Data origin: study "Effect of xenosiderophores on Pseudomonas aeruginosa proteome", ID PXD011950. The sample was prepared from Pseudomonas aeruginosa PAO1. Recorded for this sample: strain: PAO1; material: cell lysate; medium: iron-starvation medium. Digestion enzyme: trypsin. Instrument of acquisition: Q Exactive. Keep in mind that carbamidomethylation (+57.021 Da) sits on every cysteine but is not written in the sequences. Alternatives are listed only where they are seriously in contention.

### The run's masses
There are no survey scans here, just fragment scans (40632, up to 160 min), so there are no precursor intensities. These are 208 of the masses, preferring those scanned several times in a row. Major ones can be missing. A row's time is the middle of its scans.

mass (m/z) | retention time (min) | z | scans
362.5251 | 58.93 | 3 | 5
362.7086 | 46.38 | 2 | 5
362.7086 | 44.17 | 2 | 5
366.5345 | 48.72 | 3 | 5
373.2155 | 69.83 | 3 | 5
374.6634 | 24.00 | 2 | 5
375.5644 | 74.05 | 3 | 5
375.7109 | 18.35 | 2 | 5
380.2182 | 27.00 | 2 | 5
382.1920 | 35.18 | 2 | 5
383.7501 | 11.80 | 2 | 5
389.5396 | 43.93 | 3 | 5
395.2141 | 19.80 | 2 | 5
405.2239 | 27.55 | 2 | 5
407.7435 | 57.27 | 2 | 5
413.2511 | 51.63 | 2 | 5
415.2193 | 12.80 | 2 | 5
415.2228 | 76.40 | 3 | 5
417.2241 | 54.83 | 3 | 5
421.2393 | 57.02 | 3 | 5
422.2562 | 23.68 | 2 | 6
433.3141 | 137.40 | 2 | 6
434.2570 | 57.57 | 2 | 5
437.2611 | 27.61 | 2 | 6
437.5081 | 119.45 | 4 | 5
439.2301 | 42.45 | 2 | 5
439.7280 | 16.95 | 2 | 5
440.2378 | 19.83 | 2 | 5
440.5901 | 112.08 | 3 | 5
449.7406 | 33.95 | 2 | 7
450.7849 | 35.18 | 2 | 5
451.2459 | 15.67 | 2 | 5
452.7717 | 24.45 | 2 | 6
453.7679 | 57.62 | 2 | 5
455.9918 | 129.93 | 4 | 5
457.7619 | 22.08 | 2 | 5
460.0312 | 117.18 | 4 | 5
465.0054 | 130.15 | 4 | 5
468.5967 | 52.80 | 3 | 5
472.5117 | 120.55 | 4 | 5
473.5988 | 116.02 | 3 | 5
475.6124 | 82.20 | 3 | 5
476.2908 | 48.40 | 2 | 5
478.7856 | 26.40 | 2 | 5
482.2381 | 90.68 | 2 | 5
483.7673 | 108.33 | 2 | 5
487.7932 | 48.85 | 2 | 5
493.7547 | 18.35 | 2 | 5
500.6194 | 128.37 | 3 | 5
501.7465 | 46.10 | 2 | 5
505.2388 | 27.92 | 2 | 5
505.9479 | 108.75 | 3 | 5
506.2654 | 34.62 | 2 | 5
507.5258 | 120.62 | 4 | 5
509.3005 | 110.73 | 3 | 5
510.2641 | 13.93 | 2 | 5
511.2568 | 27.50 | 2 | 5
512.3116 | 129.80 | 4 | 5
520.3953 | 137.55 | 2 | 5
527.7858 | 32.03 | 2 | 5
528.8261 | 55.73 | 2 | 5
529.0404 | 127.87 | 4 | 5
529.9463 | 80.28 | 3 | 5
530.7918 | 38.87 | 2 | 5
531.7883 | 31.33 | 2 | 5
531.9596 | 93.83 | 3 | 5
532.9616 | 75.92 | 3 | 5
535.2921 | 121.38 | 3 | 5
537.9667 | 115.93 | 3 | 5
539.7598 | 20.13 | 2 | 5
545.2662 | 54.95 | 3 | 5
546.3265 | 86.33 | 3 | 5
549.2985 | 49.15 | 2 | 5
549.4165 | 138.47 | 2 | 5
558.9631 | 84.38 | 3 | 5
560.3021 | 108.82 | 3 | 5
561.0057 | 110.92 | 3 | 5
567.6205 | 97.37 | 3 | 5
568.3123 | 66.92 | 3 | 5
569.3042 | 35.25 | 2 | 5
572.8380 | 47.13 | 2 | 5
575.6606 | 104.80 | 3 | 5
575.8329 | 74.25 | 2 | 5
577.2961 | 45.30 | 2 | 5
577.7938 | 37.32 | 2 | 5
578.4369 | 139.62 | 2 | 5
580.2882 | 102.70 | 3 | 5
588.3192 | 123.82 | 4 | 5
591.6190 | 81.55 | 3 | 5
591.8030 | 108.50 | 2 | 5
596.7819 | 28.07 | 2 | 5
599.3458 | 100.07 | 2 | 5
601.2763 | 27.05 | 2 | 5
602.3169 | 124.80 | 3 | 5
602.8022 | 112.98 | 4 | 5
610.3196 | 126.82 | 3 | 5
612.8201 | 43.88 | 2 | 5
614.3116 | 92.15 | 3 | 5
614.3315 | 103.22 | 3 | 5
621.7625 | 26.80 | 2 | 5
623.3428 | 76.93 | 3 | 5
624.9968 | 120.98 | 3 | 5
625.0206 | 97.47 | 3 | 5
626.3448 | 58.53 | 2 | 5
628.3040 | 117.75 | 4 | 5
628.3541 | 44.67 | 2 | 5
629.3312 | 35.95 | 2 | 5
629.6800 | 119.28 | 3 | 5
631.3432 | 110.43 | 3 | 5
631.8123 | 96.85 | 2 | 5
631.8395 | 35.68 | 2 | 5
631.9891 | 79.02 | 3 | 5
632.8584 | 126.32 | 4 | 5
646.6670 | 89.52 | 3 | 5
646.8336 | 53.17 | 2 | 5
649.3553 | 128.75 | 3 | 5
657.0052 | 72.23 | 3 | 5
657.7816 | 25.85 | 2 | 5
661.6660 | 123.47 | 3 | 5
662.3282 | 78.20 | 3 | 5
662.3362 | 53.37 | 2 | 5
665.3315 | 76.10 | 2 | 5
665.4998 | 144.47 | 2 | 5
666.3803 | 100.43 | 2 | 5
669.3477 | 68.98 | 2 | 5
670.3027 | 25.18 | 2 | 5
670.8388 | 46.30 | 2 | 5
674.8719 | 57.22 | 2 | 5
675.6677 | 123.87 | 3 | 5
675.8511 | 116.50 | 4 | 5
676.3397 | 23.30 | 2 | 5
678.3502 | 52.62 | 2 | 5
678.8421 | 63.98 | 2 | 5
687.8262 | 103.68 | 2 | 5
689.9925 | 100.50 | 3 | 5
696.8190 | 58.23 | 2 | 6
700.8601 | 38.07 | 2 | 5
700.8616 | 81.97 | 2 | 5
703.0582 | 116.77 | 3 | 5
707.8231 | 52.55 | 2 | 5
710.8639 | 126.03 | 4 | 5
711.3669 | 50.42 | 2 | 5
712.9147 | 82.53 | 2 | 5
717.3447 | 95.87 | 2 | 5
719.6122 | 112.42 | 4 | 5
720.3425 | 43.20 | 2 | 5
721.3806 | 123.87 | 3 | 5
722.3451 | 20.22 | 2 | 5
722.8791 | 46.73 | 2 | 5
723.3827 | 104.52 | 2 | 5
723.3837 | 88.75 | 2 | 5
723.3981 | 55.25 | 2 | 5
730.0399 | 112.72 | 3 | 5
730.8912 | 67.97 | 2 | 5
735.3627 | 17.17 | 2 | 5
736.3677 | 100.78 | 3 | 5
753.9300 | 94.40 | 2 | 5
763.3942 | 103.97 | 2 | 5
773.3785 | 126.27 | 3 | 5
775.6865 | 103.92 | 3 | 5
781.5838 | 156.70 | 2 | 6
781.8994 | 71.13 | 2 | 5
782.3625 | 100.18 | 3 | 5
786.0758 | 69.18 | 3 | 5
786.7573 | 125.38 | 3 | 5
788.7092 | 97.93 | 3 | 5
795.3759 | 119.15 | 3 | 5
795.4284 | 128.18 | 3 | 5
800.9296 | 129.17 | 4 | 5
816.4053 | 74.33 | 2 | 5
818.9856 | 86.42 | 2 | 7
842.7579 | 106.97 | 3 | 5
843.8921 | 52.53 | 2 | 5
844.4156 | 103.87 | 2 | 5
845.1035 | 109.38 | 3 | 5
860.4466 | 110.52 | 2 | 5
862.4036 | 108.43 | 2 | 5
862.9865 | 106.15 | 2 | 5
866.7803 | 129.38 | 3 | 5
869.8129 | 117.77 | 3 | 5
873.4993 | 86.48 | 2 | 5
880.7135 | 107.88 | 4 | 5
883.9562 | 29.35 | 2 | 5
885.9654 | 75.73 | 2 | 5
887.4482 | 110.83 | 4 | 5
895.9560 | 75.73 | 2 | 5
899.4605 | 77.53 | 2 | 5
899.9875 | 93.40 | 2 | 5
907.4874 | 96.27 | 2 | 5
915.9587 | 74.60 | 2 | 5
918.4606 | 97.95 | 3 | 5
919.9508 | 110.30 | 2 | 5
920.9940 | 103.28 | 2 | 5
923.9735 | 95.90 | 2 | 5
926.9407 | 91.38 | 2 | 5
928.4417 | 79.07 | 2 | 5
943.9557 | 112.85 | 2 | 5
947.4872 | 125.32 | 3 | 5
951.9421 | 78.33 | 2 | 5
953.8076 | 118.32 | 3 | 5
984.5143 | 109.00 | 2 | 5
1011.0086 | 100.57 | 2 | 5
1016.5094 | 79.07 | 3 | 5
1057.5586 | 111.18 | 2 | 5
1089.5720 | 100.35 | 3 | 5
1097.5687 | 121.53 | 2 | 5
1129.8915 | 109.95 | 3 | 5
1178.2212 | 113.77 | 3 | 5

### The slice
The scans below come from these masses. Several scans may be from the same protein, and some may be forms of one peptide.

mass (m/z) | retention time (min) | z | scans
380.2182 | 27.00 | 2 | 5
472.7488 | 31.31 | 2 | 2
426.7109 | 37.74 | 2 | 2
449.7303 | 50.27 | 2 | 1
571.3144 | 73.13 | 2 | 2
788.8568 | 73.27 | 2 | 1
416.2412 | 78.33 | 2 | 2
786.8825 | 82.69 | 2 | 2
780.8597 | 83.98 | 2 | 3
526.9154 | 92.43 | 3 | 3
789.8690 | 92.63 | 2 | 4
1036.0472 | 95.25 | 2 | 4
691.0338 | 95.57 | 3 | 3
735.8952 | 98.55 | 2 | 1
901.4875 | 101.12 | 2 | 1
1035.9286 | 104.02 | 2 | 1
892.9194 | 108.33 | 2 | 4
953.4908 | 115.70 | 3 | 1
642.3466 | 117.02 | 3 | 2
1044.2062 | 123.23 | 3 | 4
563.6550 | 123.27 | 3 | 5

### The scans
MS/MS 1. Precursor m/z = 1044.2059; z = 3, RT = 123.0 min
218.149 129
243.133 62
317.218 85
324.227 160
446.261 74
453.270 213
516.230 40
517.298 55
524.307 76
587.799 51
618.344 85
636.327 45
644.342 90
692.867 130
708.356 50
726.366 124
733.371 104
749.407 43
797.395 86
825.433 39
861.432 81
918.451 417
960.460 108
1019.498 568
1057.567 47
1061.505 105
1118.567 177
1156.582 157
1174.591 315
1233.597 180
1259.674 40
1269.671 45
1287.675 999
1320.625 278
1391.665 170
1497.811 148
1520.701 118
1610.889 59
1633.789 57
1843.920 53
Fragment matches: 218.149 y2 | 317.218 y3 | 446.261 y4 | 517.298 y5 | 618.344 y6 | 733.371 y7 | 861.432 y8 | 918.451 y9 | 1019.498 y10 | 1118.567 y11 | 1233.597 y12 | 1320.625 y13 | 1391.665 y14 | 1520.701 y15 | 1633.789 y16 | 1843.920 y18 | 797.395 b8 | 960.460 b9 | 1061.505 b10 | 1174.591 b11 | 587.799 b11²⁺ | 1287.675 b12 | 644.342 b12²⁺ | 692.867 b13²⁺ | 1497.811 b14 | 749.407 b14²⁺ | 1610.889 b15 | 1156.582 b11-H2O | 1269.671 b12-H2O | 1259.674 a12 | 243.133 int(IE) | 324.227 int(LLP) | 453.270 int(PIIE) | 524.307 int(PIIEA)
Best match: MVAGTSHLYTLLPIIEASDVTGQDTAEVAK (prob. 99%)

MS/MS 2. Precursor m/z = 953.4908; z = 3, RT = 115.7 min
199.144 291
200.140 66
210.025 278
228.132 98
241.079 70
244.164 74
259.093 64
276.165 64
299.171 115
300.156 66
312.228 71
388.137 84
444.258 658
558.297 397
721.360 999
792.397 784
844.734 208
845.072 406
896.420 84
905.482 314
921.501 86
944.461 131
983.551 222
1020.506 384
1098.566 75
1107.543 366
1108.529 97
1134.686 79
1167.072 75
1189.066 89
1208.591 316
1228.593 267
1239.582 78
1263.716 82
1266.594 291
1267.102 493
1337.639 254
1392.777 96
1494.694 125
Fragment matches: 276.165 y2 | 444.258 y4 | 558.297 y5 | 721.360 y6 | 792.397 y7 | 905.482 y8 | 1020.506 y9 | 1107.543 y10 | 1208.591 y11 | 1337.639 y12 | 199.144 b2 | 312.228 b3 | 1134.686 b11 | 1263.716 b12 | 1392.777 b13 | 1108.529 y20-NH3²⁺ | 200.140 int(AK) | 241.079 int(EE-H2O) | 259.093 int(EE) | 299.171 int(LQG) | 300.156 int(IDA) | 388.137 int(EEE)
Best match: VVIDAKPLQGLEEEETSDLAYNPATR (prob. 90%)

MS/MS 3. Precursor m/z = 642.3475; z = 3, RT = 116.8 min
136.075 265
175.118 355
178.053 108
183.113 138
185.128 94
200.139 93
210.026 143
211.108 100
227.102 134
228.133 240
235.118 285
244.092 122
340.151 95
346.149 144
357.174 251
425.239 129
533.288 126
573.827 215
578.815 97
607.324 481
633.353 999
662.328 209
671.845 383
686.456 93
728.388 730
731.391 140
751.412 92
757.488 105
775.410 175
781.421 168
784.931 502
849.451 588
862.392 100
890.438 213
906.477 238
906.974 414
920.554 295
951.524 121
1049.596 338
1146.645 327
Fragment matches: 175.118 y1 | 578.815 y9²⁺ | 607.324 y10²⁺ | 671.845 y11²⁺ | 728.388 y12²⁺ | 784.931 y13²⁺ | 849.451 y14²⁺ | 906.477 y15²⁺ | 228.133 b2 | 357.174 b3 | 211.108 b2-NH3 | 340.151 b3-NH3 | 200.139 a2 | 244.092 int(NE) | 906.974 y15²⁺ iso1
Best match: LNELLEGPTRELWQAR (prob. 99%)

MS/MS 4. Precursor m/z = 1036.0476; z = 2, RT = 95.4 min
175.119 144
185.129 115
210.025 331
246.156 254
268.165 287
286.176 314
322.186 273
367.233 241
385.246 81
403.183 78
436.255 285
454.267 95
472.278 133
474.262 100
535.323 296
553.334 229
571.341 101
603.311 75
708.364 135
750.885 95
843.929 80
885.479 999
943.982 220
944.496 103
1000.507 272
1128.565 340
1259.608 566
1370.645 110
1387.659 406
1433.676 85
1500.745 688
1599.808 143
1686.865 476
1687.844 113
Fragment matches: 175.119 y1 | 246.156 y2 | 474.262 y4 | 603.311 y5 | 885.479 y8 | 1000.507 y9 | 1128.565 y10 | 1259.608 y11 | 1387.659 y12 | 1500.745 y13 | 750.885 y13²⁺ | 1599.808 y14 | 1686.865 y15 | 843.929 y15²⁺ | 943.982 y17²⁺ | 185.129 b2 | 286.176 b3 | 385.246 b4 | 472.278 b5 | 571.341 b6 | 1370.645 y12-NH3 | 268.165 b3-H2O | 367.233 b4-H2O | 454.267 b5-H2O | 553.334 b6-H2O
Best match: AITVSVLQMQDGPKEVEAR (prob. 99%)

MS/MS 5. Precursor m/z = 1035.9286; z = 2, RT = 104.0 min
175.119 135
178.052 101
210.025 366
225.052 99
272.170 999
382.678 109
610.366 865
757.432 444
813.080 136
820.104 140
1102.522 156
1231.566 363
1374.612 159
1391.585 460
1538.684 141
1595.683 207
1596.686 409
Fragment matches: 175.119 y1 | 272.170 y2 | 610.366 y5 | 757.432 y6 | 1102.522 y9 | 1231.566 y10 | 1391.585 y11 | 1538.684 y12 | 1595.683 y13
Best match: MSEQGFCEDDDFPLQPR (prob. 99%)

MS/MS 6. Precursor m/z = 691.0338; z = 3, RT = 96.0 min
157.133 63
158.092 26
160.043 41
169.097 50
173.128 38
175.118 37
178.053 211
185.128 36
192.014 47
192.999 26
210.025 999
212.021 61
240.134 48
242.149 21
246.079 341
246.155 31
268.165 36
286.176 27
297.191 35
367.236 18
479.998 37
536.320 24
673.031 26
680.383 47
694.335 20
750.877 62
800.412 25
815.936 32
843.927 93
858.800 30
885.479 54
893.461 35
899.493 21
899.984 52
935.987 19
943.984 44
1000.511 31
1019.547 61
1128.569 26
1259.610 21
The same neutral mass as scan 4, in a different charge state. The peaks in common include scan 4's y2, y8, y9, y10, y11, y13²⁺, y15²⁺ and y17²⁺.
Fragment matches: 175.118 y1 | 246.155 y2 | 885.479 y8 | 1000.511 y9 | 1128.569 y10 | 1259.610 y11 | 694.335 y12²⁺ | 750.877 y13²⁺ | 800.412 y14²⁺ | 843.927 y15²⁺ | 893.461 y16²⁺ | 943.984 y17²⁺ | 185.128 b2 | 286.176 b3 | 158.092 y1-NH3 | 268.165 b3-H2O | 367.236 b4-H2O | 157.133 a2
Best match: AITVSVLQMQDGPKEVEAR (prob. 99%)

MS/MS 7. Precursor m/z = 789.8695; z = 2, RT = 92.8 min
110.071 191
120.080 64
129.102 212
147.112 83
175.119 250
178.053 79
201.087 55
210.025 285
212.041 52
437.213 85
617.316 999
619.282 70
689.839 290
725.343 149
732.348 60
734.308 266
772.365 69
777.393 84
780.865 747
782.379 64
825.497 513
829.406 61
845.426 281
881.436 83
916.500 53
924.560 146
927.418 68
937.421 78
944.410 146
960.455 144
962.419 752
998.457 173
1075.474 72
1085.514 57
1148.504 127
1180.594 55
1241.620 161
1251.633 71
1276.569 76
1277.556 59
Fragment matches: 175.119 y1 | 617.316 y4 | 732.348 y5 | 845.426 y6 | 960.455 y7 | 1075.474 y8 | 689.839 y10²⁺ | 725.343 y11²⁺ | 201.087 b2 | 619.282 b5 | 734.308 b6 | 962.419 b8 | 1148.504 b9 | 1276.569 b10 | 944.410 b8-H2O | 780.865 prec-H2O²⁺ | 120.080 Imm-F
Best match: EAFRDDLDWQQR (prob. 99%)

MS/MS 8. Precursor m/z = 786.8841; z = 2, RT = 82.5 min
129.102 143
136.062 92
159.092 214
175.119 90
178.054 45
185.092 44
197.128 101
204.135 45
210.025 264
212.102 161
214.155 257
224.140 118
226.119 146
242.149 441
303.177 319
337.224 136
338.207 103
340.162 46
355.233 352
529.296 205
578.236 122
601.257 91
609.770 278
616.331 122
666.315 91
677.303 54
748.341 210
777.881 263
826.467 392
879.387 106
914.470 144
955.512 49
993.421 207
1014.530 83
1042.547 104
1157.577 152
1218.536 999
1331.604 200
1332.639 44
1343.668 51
Fragment matches: 175.119 y1 | 303.177 y2 | 578.236 y4 | 677.303 y5 | 748.341 y6 | 879.387 y7 | 993.421 y8 | 1218.536 y10 | 609.770 y10²⁺ | 1331.604 y11 | 666.315 y11²⁺ | 242.149 b2 | 355.233 b3 | 601.257 y10-NH3²⁺ | 224.140 b2-H2O | 337.224 b3-H2O | 338.207 b3-NH3 | 214.155 a2 | 777.881 prec-H2O²⁺ | 226.119 int(PQ) | 340.162 int(PQN)
Best match: QLLPQNMAVCDQR (prob. 99%)
Further peaks fit a co-eluting peptide: QTWNSEPLSPVEGK (2+), giving 204.135 y2 | 529.296 y5 | 616.331 y6 | 826.467 y8 | 955.512 y9 | 1042.547 y10

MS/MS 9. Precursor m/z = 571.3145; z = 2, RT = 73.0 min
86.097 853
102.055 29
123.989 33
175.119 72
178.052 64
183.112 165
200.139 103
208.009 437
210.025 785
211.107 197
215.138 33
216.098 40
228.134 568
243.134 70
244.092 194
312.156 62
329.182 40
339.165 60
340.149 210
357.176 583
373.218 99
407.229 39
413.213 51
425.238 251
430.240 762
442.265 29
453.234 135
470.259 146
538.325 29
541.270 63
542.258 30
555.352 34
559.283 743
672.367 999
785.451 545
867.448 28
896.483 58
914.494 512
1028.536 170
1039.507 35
Compared with scan 3, the neutral mass is about 783.41 Da lighter. Recurring here: scan 3's b2, b3 and y1.
Fragment matches: 175.119 y1 | 373.218 y3 | 430.240 y4 | 559.283 y5 | 672.367 y6 | 785.451 y7 | 914.494 y8 | 1028.536 y9 | 228.134 b2 | 357.176 b3 | 470.259 b4 | 413.213 y4-NH3 | 541.270 y5-H2O | 542.258 y5-NH3 | 896.483 y8-H2O | 211.107 b2-NH3 | 339.165 b3-H2O | 340.149 b3-NH3 | 453.234 b4-NH3 | 200.139 a2 | 329.182 a3 | 442.265 a4 | 215.138 int(EL-CO) | 216.098 int(NE-CO) | 243.134 int(EL) | 244.092 int(NE) | 86.097 Imm-L/I | 102.055 Imm-E
Best match: LNELLEGPTR (prob. 99%)

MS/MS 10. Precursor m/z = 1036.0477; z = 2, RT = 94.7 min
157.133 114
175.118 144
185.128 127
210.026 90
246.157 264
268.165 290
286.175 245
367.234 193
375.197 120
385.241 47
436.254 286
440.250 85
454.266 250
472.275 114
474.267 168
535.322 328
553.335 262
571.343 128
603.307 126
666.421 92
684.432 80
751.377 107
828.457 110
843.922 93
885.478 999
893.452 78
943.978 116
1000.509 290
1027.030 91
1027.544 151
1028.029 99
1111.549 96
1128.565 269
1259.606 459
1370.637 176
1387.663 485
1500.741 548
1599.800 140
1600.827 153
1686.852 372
The same precursor as scan 4. Shared peaks include scan 4's y10, y11, y12, y13, y14, y15, y15²⁺ and y17²⁺.
Fragment matches: 175.118 y1 | 246.157 y2 | 375.197 y3 | 474.267 y4 | 603.307 y5 | 828.457 y7 | 885.478 y8 | 1000.509 y9 | 1128.565 y10 | 1259.606 y11 | 1387.663 y12 | 1500.741 y13 | 1599.800 y14 | 1686.852 y15 | 843.922 y15²⁺ | 893.452 y16²⁺ | 943.978 y17²⁺ | 185.128 b2 | 286.175 b3 | 385.241 b4 | 472.275 b5 | 571.343 b6 | 684.432 b7 | 1111.549 y10-NH3 | 1370.637 y12-NH3 | 268.165 b3-H2O | 367.234 b4-H2O | 454.266 b5-H2O | 553.335 b6-H2O | 666.421 b7-H2O | 157.133 a2 | 1027.030 prec-H2O²⁺ | 1027.544 prec-NH3²⁺
Best match: AITVSVLQMQDGPKEVEAR (prob. 99%)

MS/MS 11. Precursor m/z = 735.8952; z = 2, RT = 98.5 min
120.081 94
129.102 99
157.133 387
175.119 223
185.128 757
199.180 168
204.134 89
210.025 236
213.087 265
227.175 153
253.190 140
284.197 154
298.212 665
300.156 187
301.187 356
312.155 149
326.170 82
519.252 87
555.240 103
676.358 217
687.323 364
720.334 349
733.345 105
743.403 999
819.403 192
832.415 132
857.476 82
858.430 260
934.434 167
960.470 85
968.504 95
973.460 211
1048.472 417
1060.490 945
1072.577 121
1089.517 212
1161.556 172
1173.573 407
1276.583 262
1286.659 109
Fragment matches: 175.119 y1 | 743.403 y6 | 858.430 y7 | 973.460 y8 | 1060.490 y9 | 1173.573 y10 | 1286.659 y11 | 185.128 b2 | 298.212 b3 | 157.133 a2 | 199.180 int(LL-CO) | 213.087 int(DP) | 227.175 int(LL)
Best match: ALLLSDDPTEQLR (prob. 99%)
Further peaks fit a co-eluting peptide: VPDINDVGLMEDR (2+), giving 312.155 b3 | 720.334 y6 | 819.403 y7 | 934.434 y8 | 1048.472 y9 | 1161.556 y10 | 1276.583 y11

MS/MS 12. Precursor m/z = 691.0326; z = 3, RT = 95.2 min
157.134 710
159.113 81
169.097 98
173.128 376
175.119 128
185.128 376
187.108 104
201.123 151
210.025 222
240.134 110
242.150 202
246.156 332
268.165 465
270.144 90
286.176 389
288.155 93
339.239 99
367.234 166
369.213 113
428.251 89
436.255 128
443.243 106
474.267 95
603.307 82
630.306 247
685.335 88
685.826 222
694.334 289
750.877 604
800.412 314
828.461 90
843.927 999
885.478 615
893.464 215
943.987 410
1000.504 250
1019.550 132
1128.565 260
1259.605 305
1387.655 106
Same precursor as scan 6. The peaks in common include scan 6's y10, y11, y12²⁺, y13²⁺, y14²⁺, y15²⁺, y16²⁺ and y17²⁺.
Fragment matches: 175.119 y1 | 246.156 y2 | 474.267 y4 | 603.307 y5 | 828.461 y7 | 885.478 y8 | 443.243 y8²⁺ | 1000.504 y9 | 1128.565 y10 | 1259.605 y11 | 630.306 y11²⁺ | 1387.655 y12 | 694.334 y12²⁺ | 750.877 y13²⁺ | 800.412 y14²⁺ | 843.927 y15²⁺ | 893.464 y16²⁺ | 943.987 y17²⁺ | 185.128 b2 | 286.176 b3 | 685.335 y12-H2O²⁺ | 685.826 y12-NH3²⁺ | 268.165 b3-H2O | 367.234 b4-H2O | 157.134 a2 | 159.113 int(VS-CO) | 169.097 int(VS-H2O) | 173.128 int(TV-CO) | 187.108 int(VS) | 201.123 int(TV) | 242.150 int(LQ) | 270.144 int(TVS-H2O) | 288.155 int(TVS) | 428.251 int(SVLQ)
Best match: AITVSVLQMQDGPKEVEAR (prob. 99%)

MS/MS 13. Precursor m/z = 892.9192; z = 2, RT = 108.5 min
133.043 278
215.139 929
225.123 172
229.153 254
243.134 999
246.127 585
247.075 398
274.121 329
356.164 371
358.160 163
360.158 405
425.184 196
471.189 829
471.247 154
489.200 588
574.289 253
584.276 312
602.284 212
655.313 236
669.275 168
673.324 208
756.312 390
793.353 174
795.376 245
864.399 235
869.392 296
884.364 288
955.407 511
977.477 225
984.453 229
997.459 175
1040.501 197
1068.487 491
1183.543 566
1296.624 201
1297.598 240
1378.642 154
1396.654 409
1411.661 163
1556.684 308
Fragment matches: 229.153 y2 | 984.453 y9 | 1183.543 y11 | 1296.624 y12 | 1411.661 y13 | 243.134 b2 | 489.200 b4 | 602.284 b5 | 673.324 b6 | 1297.598 b12 | 1396.654 b13 | 1556.684 b14 | 793.353 y7-NH3 | 225.123 b2-H2O | 356.164 b3-H2O | 471.189 b4-H2O | 584.276 b5-H2O | 655.313 b6-H2O | 1378.642 b13-H2O | 215.139 a2 | 574.289 a5 | 246.127 int(CI-CO) | 247.075 int(MD) | 274.121 int(CI) | 360.158 int(LMD) | 133.043 Imm-C(cam)
Best match: ELMDLAQSSQHGVCIP (prob. 99%)

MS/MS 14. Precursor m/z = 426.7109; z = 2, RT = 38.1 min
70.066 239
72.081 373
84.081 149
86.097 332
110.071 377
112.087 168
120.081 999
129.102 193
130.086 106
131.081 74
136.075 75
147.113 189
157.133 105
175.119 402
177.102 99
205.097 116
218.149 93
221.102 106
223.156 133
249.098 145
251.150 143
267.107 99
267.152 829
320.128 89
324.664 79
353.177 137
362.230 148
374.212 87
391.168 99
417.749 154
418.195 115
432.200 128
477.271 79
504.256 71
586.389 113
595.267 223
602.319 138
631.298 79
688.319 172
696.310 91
Fragment matches: 175.119 y1 | 267.152 y4²⁺ | 324.664 y5²⁺ | 353.177 y6²⁺ | 205.097 b2 | 320.128 b3 | 631.298 y5-NH3 | 688.319 y6-NH3 | 177.102 a2 | 418.195 prec-NH3²⁺ | 112.087 Imm-R-NH3 | 120.081 Imm-F
Best match: FGDAMRR (prob. 85%) or other (prob. 15%)

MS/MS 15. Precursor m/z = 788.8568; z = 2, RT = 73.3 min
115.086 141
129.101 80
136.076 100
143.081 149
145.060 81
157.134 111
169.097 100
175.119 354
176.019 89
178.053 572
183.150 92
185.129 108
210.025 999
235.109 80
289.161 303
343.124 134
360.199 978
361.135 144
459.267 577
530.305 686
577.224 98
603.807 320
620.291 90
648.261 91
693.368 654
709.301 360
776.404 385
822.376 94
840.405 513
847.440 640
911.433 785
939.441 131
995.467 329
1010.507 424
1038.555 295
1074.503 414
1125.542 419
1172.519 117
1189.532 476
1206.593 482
Fragment matches: 175.119 y1 | 289.161 y2 | 360.199 y3 | 459.267 y4 | 530.305 y5 | 693.368 y6 | 840.405 y7 | 911.433 y8 | 1074.503 y9 | 1189.532 y10 | 143.081 b2 | 776.404 y7-CH4SO | 847.440 y8-CH4SO | 1010.507 y9-CH4SO | 709.301 y13-NH3²⁺ | 648.261 b7-H2O | 115.086 a2 | 145.060 int(SG) | 235.109 int(YA) | 361.135 int(SGTD) | 136.076 Imm-Y
Best match: AASGTDYAM[Oxidation]YAVANR (prob. 99%)

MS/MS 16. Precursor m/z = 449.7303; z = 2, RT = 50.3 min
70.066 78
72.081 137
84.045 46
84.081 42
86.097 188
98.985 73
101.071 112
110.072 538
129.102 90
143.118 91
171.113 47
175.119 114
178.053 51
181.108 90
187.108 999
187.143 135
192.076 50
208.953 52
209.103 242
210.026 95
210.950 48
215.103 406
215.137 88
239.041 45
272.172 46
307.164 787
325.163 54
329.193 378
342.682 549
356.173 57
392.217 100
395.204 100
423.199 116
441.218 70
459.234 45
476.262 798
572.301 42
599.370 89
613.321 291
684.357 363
Fragment matches: 175.119 y1 | 272.172 y2 | 329.193 y3 | 476.262 y4 | 613.321 y5 | 307.164 y5²⁺ | 684.357 y6 | 342.682 y6²⁺ | 392.217 y7²⁺ | 215.103 b2 | 423.199 b4 | 459.234 y4-NH3 | 187.108 a2 | 395.204 a4 | 441.218 prec-NH3²⁺ | 143.118 int(VA-CO) | 171.113 int(VA) | 181.108 int(AH-CO) | 209.103 int(AH) | 356.173 int(AHF) | 70.066 Imm-P | 72.081 Imm-V | 110.072 Imm-H
Best match: DVAHFGPR (prob. 99%)

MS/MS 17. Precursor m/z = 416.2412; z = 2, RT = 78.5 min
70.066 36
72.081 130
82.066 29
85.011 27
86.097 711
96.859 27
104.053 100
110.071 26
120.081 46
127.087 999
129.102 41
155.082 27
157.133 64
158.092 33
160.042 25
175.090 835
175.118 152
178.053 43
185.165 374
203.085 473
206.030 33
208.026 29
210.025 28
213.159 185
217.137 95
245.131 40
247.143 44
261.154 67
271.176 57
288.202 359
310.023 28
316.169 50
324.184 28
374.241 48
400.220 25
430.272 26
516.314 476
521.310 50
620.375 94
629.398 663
Fragment matches: 175.118 y1 | 288.202 y2 | 516.314 y4 | 629.398 y5 | 203.085 b2 | 316.169 b3 | 158.092 y1-NH3 | 271.176 y2-NH3 | 400.220 y3-NH3 | 175.090 a2 | 185.165 int(LV-CO) | 213.159 int(LV) | 217.137 int(ML-CO) | 245.131 int(ML) | 72.081 Imm-V | 86.097 Imm-L/I | 104.053 Imm-M
Best match: AMLVELR (prob. 98%)

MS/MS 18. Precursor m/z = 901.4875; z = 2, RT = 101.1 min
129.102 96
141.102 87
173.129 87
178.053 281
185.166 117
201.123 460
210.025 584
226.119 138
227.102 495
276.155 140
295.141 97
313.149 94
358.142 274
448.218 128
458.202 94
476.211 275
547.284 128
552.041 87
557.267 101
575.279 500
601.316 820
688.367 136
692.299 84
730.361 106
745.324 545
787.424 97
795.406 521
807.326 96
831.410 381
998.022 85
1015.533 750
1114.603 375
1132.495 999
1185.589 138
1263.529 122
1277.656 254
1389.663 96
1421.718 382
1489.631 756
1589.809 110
Fragment matches: 276.155 y2 | 601.316 y5 | 730.361 y6 | 831.410 y7 | 1015.533 y9 | 1114.603 y10 | 1277.656 y11 | 1421.718 y13 | 1589.809 y15 | 795.406 y15²⁺ | 688.367 b7 | 787.424 b8 | 129.102 y1-H2O | 185.166 a2 | 226.119 int(PAG) | 313.149 int(PAGS) | 476.211 int(PAGSY) | 575.279 int(PAGSYV)
Best match: VLPAGSYVIATEPLDEK (prob. 99%)

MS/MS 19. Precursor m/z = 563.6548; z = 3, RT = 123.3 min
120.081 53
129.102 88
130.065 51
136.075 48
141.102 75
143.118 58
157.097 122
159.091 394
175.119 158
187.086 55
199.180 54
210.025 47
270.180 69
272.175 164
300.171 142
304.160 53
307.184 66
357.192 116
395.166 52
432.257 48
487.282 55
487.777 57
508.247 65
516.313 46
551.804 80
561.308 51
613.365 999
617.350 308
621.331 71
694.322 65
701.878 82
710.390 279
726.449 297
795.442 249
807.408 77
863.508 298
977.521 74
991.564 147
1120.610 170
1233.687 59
Fragment matches: 175.119 y1 | 304.160 y2 | 516.313 y4 | 613.365 y5 | 307.184 y5²⁺ | 726.449 y6 | 863.508 y7 | 432.257 y7²⁺ | 991.564 y8 | 1120.610 y9 | 1233.687 y10 | 617.350 y10²⁺ | 710.390 y11²⁺ | 795.442 y13²⁺ | 157.097 b2 | 270.180 b3 | 487.282 y8-H2O²⁺ | 487.777 y8-NH3²⁺ | 551.804 y9-H2O²⁺ | 701.878 y11-NH3²⁺ | 129.102 a2 | 272.175 int(LW-CO) | 300.171 int(LW) | 357.192 int(GLW) | 395.166 int(EQH) | 508.247 int(LEQH) | 159.091 Imm-W
Best match: VGLWLEQHLPLVER (prob. 99%)

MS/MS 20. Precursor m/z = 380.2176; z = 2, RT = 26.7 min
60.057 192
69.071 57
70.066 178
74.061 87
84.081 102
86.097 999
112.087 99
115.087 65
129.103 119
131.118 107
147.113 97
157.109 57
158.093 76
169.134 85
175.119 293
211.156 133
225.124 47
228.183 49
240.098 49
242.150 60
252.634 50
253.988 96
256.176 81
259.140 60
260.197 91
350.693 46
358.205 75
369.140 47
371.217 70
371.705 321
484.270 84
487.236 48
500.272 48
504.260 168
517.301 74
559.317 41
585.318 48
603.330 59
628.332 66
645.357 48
Fragment matches: no ion series assigned
Best match: not identified

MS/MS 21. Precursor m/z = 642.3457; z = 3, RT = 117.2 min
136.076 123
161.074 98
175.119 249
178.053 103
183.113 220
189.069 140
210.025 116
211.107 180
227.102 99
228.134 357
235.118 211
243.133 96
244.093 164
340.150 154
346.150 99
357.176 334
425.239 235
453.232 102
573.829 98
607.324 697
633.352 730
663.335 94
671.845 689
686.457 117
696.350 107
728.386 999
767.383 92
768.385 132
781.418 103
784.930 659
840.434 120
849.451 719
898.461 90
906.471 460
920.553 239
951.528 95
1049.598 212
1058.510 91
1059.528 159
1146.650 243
The same precursor as scan 3 and at about the same time. The peaks in common include scan 3's b3, y1, y10²⁺, y11²⁺, y12²⁺, y13²⁺, y14²⁺ and y15²⁺.
Fragment matches: 175.119 y1 | 607.324 y10²⁺ | 671.845 y11²⁺ | 728.386 y12²⁺ | 784.930 y13²⁺ | 849.451 y14²⁺ | 906.471 y15²⁺ | 228.134 b2 | 357.176 b3 | 840.434 b14²⁺ | 663.335 y11-NH3²⁺ | 211.107 b2-NH3 | 340.150 b3-NH3 | 453.232 b4-NH3 | 243.133 int(EL) | 244.093 int(NE)
Best match: LNELLEGPTRELWQAR (prob. 99%)

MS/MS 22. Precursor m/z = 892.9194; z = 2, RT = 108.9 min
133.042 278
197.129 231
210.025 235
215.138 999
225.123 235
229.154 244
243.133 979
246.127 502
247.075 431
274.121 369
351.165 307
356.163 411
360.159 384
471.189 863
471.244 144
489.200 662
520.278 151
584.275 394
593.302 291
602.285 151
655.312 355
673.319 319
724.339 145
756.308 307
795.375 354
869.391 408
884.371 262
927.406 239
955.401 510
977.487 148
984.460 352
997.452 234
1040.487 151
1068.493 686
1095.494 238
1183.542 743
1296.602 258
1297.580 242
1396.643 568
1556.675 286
Same precursor as scan 13 and at about the same time. Shared peaks include scan 13's b5, b6, b12, b13, b14, y2, y9 and y11.
Fragment matches: 229.154 y2 | 984.460 y9 | 1183.542 y11 | 243.133 b2 | 489.200 b4 | 602.285 b5 | 673.319 b6 | 1297.580 b12 | 1396.643 b13 | 1556.675 b14 | 1095.494 y10-NH3 | 225.123 b2-H2O | 356.163 b3-H2O | 471.189 b4-H2O | 584.275 b5-H2O | 655.312 b6-H2O | 215.138 a2 | 246.127 int(CI-CO) | 247.075 int(MD) | 274.121 int(CI) | 360.159 int(LMD) | 133.042 Imm-C(cam)
Best match: ELMDLAQSSQHGVCIP (prob. 99%)

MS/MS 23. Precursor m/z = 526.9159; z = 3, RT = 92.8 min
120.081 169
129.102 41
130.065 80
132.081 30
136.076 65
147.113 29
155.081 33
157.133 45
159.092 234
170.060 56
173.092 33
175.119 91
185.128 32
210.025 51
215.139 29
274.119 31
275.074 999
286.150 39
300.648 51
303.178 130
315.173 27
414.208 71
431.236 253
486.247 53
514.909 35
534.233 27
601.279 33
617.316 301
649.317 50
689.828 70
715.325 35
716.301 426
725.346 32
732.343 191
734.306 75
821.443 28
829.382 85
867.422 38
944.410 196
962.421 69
The same neutral mass as scan 7, at another charge and at about the same time. The peaks in common include scan 7's b6, b8, y1, y4, y5, y10²⁺ and y11²⁺.
Fragment matches: 175.119 y1 | 303.178 y2 | 431.236 y3 | 617.316 y4 | 732.343 y5 | 689.828 y10²⁺ | 725.346 y11²⁺ | 734.306 b6 | 962.421 b8 | 286.150 y2-NH3 | 414.208 y3-NH3 | 300.648 y4-NH3²⁺ | 486.247 b4-H2O | 716.301 b6-H2O | 829.382 b7-H2O | 944.410 b8-H2O | 173.092 a2 | 534.233 int(FRDD) | 120.081 Imm-F | 159.092 Imm-W
Best match: EAFRDDLDWQQR (prob. 99%)

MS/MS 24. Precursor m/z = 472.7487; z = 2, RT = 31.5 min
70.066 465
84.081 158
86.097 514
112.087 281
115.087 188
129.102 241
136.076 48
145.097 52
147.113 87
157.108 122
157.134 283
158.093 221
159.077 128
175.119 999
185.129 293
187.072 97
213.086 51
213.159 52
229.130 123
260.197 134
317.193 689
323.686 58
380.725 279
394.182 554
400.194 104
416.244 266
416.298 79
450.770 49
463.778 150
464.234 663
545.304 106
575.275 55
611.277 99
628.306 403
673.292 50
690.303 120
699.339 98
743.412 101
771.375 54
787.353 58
Fragment matches: 175.119 y1 | 317.193 y3 | 545.304 y5 | 400.194 b3 | 628.306 b5 | 699.339 b6 | 157.108 y1-H2O | 158.093 y1-NH3 | 229.130 y2-NH3 | 611.277 b5-NH3 | 464.234 prec-NH3²⁺ | 159.077 int(DA-CO) | 187.072 int(DA) | 86.097 Imm-L/I | 112.087 Imm-R-NH3
Best match: RNELDAAR (prob. 99%)

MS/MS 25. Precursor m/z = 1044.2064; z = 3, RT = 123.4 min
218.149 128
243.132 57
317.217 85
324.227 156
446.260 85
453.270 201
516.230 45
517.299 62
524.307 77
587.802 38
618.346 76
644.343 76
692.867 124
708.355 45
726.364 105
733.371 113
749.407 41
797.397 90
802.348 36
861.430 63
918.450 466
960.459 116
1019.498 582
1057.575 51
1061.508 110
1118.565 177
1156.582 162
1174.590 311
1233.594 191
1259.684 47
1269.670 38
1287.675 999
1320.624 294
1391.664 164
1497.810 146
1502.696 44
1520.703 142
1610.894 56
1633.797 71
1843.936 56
The same precursor as scan 1 and at about the same time. Recurring here: scan 1's y10, y11, y12, y13, y14, y15, y16 and y18.
Fragment matches: 218.149 y2 | 317.217 y3 | 446.260 y4 | 517.299 y5 | 618.346 y6 | 733.371 y7 | 861.430 y8 | 918.450 y9 | 1019.498 y10 | 1118.565 y11 | 1233.594 y12 | 1320.624 y13 | 1391.664 y14 | 1520.703 y15 | 1633.797 y16 | 1843.936 y18 | 797.397 b8 | 960.459 b9 | 1061.508 b10 | 1174.590 b11 | 587.802 b11²⁺ | 1287.675 b12 | 644.343 b12²⁺ | 692.867 b13²⁺ | 1497.810 b14 | 749.407 b14²⁺ | 1610.894 b15 | 1502.696 y15-H2O | 1156.582 b11-H2O | 1269.670 b12-H2O | 1259.684 a12 | 243.132 int(IE) | 324.227 int(LLP) | 453.270 int(PIIE) | 524.307 int(PIIEA)
Best match: MVAGTSHLYTLLPIIEASDVTGQDTAEVAK (prob. 99%)

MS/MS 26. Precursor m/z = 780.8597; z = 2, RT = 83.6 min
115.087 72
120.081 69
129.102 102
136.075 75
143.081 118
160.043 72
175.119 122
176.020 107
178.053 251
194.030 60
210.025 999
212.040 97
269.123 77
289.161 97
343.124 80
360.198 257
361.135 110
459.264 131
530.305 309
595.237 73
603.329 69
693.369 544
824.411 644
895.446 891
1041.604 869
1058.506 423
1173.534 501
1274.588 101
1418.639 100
Relative to scan 15, this peptide measures about 15.99 Da lighter. The peaks in common include scan 15's b2, y1, y2, y3, y4, y5 and y6. Shifted by that mass: that scan's y7 to 824.411, y8 to 895.446, y9 to 1058.506, y10 to 1173.534.
Fragment matches: 175.119 y1 | 289.161 y2 | 360.198 y3 | 459.264 y4 | 530.305 y5 | 693.369 y6 | 824.411 y7 | 895.446 y8 | 1058.506 y9 | 1173.534 y10 | 1274.588 y11 | 1418.639 y13 | 143.081 b2 | 269.123 b4-H2O | 115.087 a2 | 361.135 int(SGTD) | 136.075 Imm-Y
Best match: AASGTDYAMYAVANR (prob. 99%)

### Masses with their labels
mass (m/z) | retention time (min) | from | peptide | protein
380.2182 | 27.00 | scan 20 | unlabelled | -
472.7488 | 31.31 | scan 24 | RNELDAAR | gdhB
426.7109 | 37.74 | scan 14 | FGDAMRR | gdhB
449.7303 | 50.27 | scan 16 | DVAHFGPR | gdhB
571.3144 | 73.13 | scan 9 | LNELLEGPTR | gdhB
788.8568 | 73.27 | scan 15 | AASGTDYAM[Oxidation]YAVANR | gdhB
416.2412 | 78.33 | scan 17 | AMLVELR | gdhB
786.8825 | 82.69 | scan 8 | QLLPQNMAVCDQR | Probable oxidoreductase (Q9HTP5)
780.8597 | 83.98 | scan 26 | AASGTDYAMYAVANR | gdhB
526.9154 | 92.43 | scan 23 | EAFRDDLDWQQR | gdhB
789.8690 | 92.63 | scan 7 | EAFRDDLDWQQR | gdhB
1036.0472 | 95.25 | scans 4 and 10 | AITVSVLQMQDGPKEVEAR | gdhB
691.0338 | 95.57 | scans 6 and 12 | AITVSVLQMQDGPKEVEAR | gdhB
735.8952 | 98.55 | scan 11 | ALLLSDDPTEQLR | PA3419
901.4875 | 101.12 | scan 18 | VLPAGSYVIATEPLDEK | Probable oxidoreductase (Q9HTP5)
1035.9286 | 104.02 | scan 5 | MSEQGFCEDDDFPLQPR | PA3419
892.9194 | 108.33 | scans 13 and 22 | ELMDLAQSSQHGVCIP | gdhB
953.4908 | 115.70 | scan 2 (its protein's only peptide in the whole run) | VVIDAKPLQGLEEEETSDLAYNPATR | DNA-binding protein (Q9I6H2) (rests on one peptide)
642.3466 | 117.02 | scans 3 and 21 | LNELLEGPTRELWQAR | gdhB
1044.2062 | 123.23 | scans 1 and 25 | MVAGTSHLYTLLPIIEASDVTGQDTAEVAK | gdhB
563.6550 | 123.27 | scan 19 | VGLWLEQHLPLVER | gdhB

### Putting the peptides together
- Scans 1, 3, 4, 6, 7, 9, 10, 12, 13, 14, 15, 16, 17, 19, 21, 22, 23, 24, 25 and 26: 12 peptides of NAD-specific glutamate dehydrogenase (gdhB, Q9HZE0). These scans cover residues 1320-1326, 1420-1435, 1443-1458, 1474-1503, 1536-1580 and 1583-1620 of its 1620 residues.
- Scans 5 and 11: 2 peptides of UPF0162 protein PA3419 (PA3419, Q9HYI6). These scans cover residues 70-86 and 241-253 of its 270 residues.
- Scans 8 and 18: 2 peptides of Probable oxidoreductase (PA5309, Q9HTP5). These scans cover residues 260-276 and 280-292 of its 439 residues.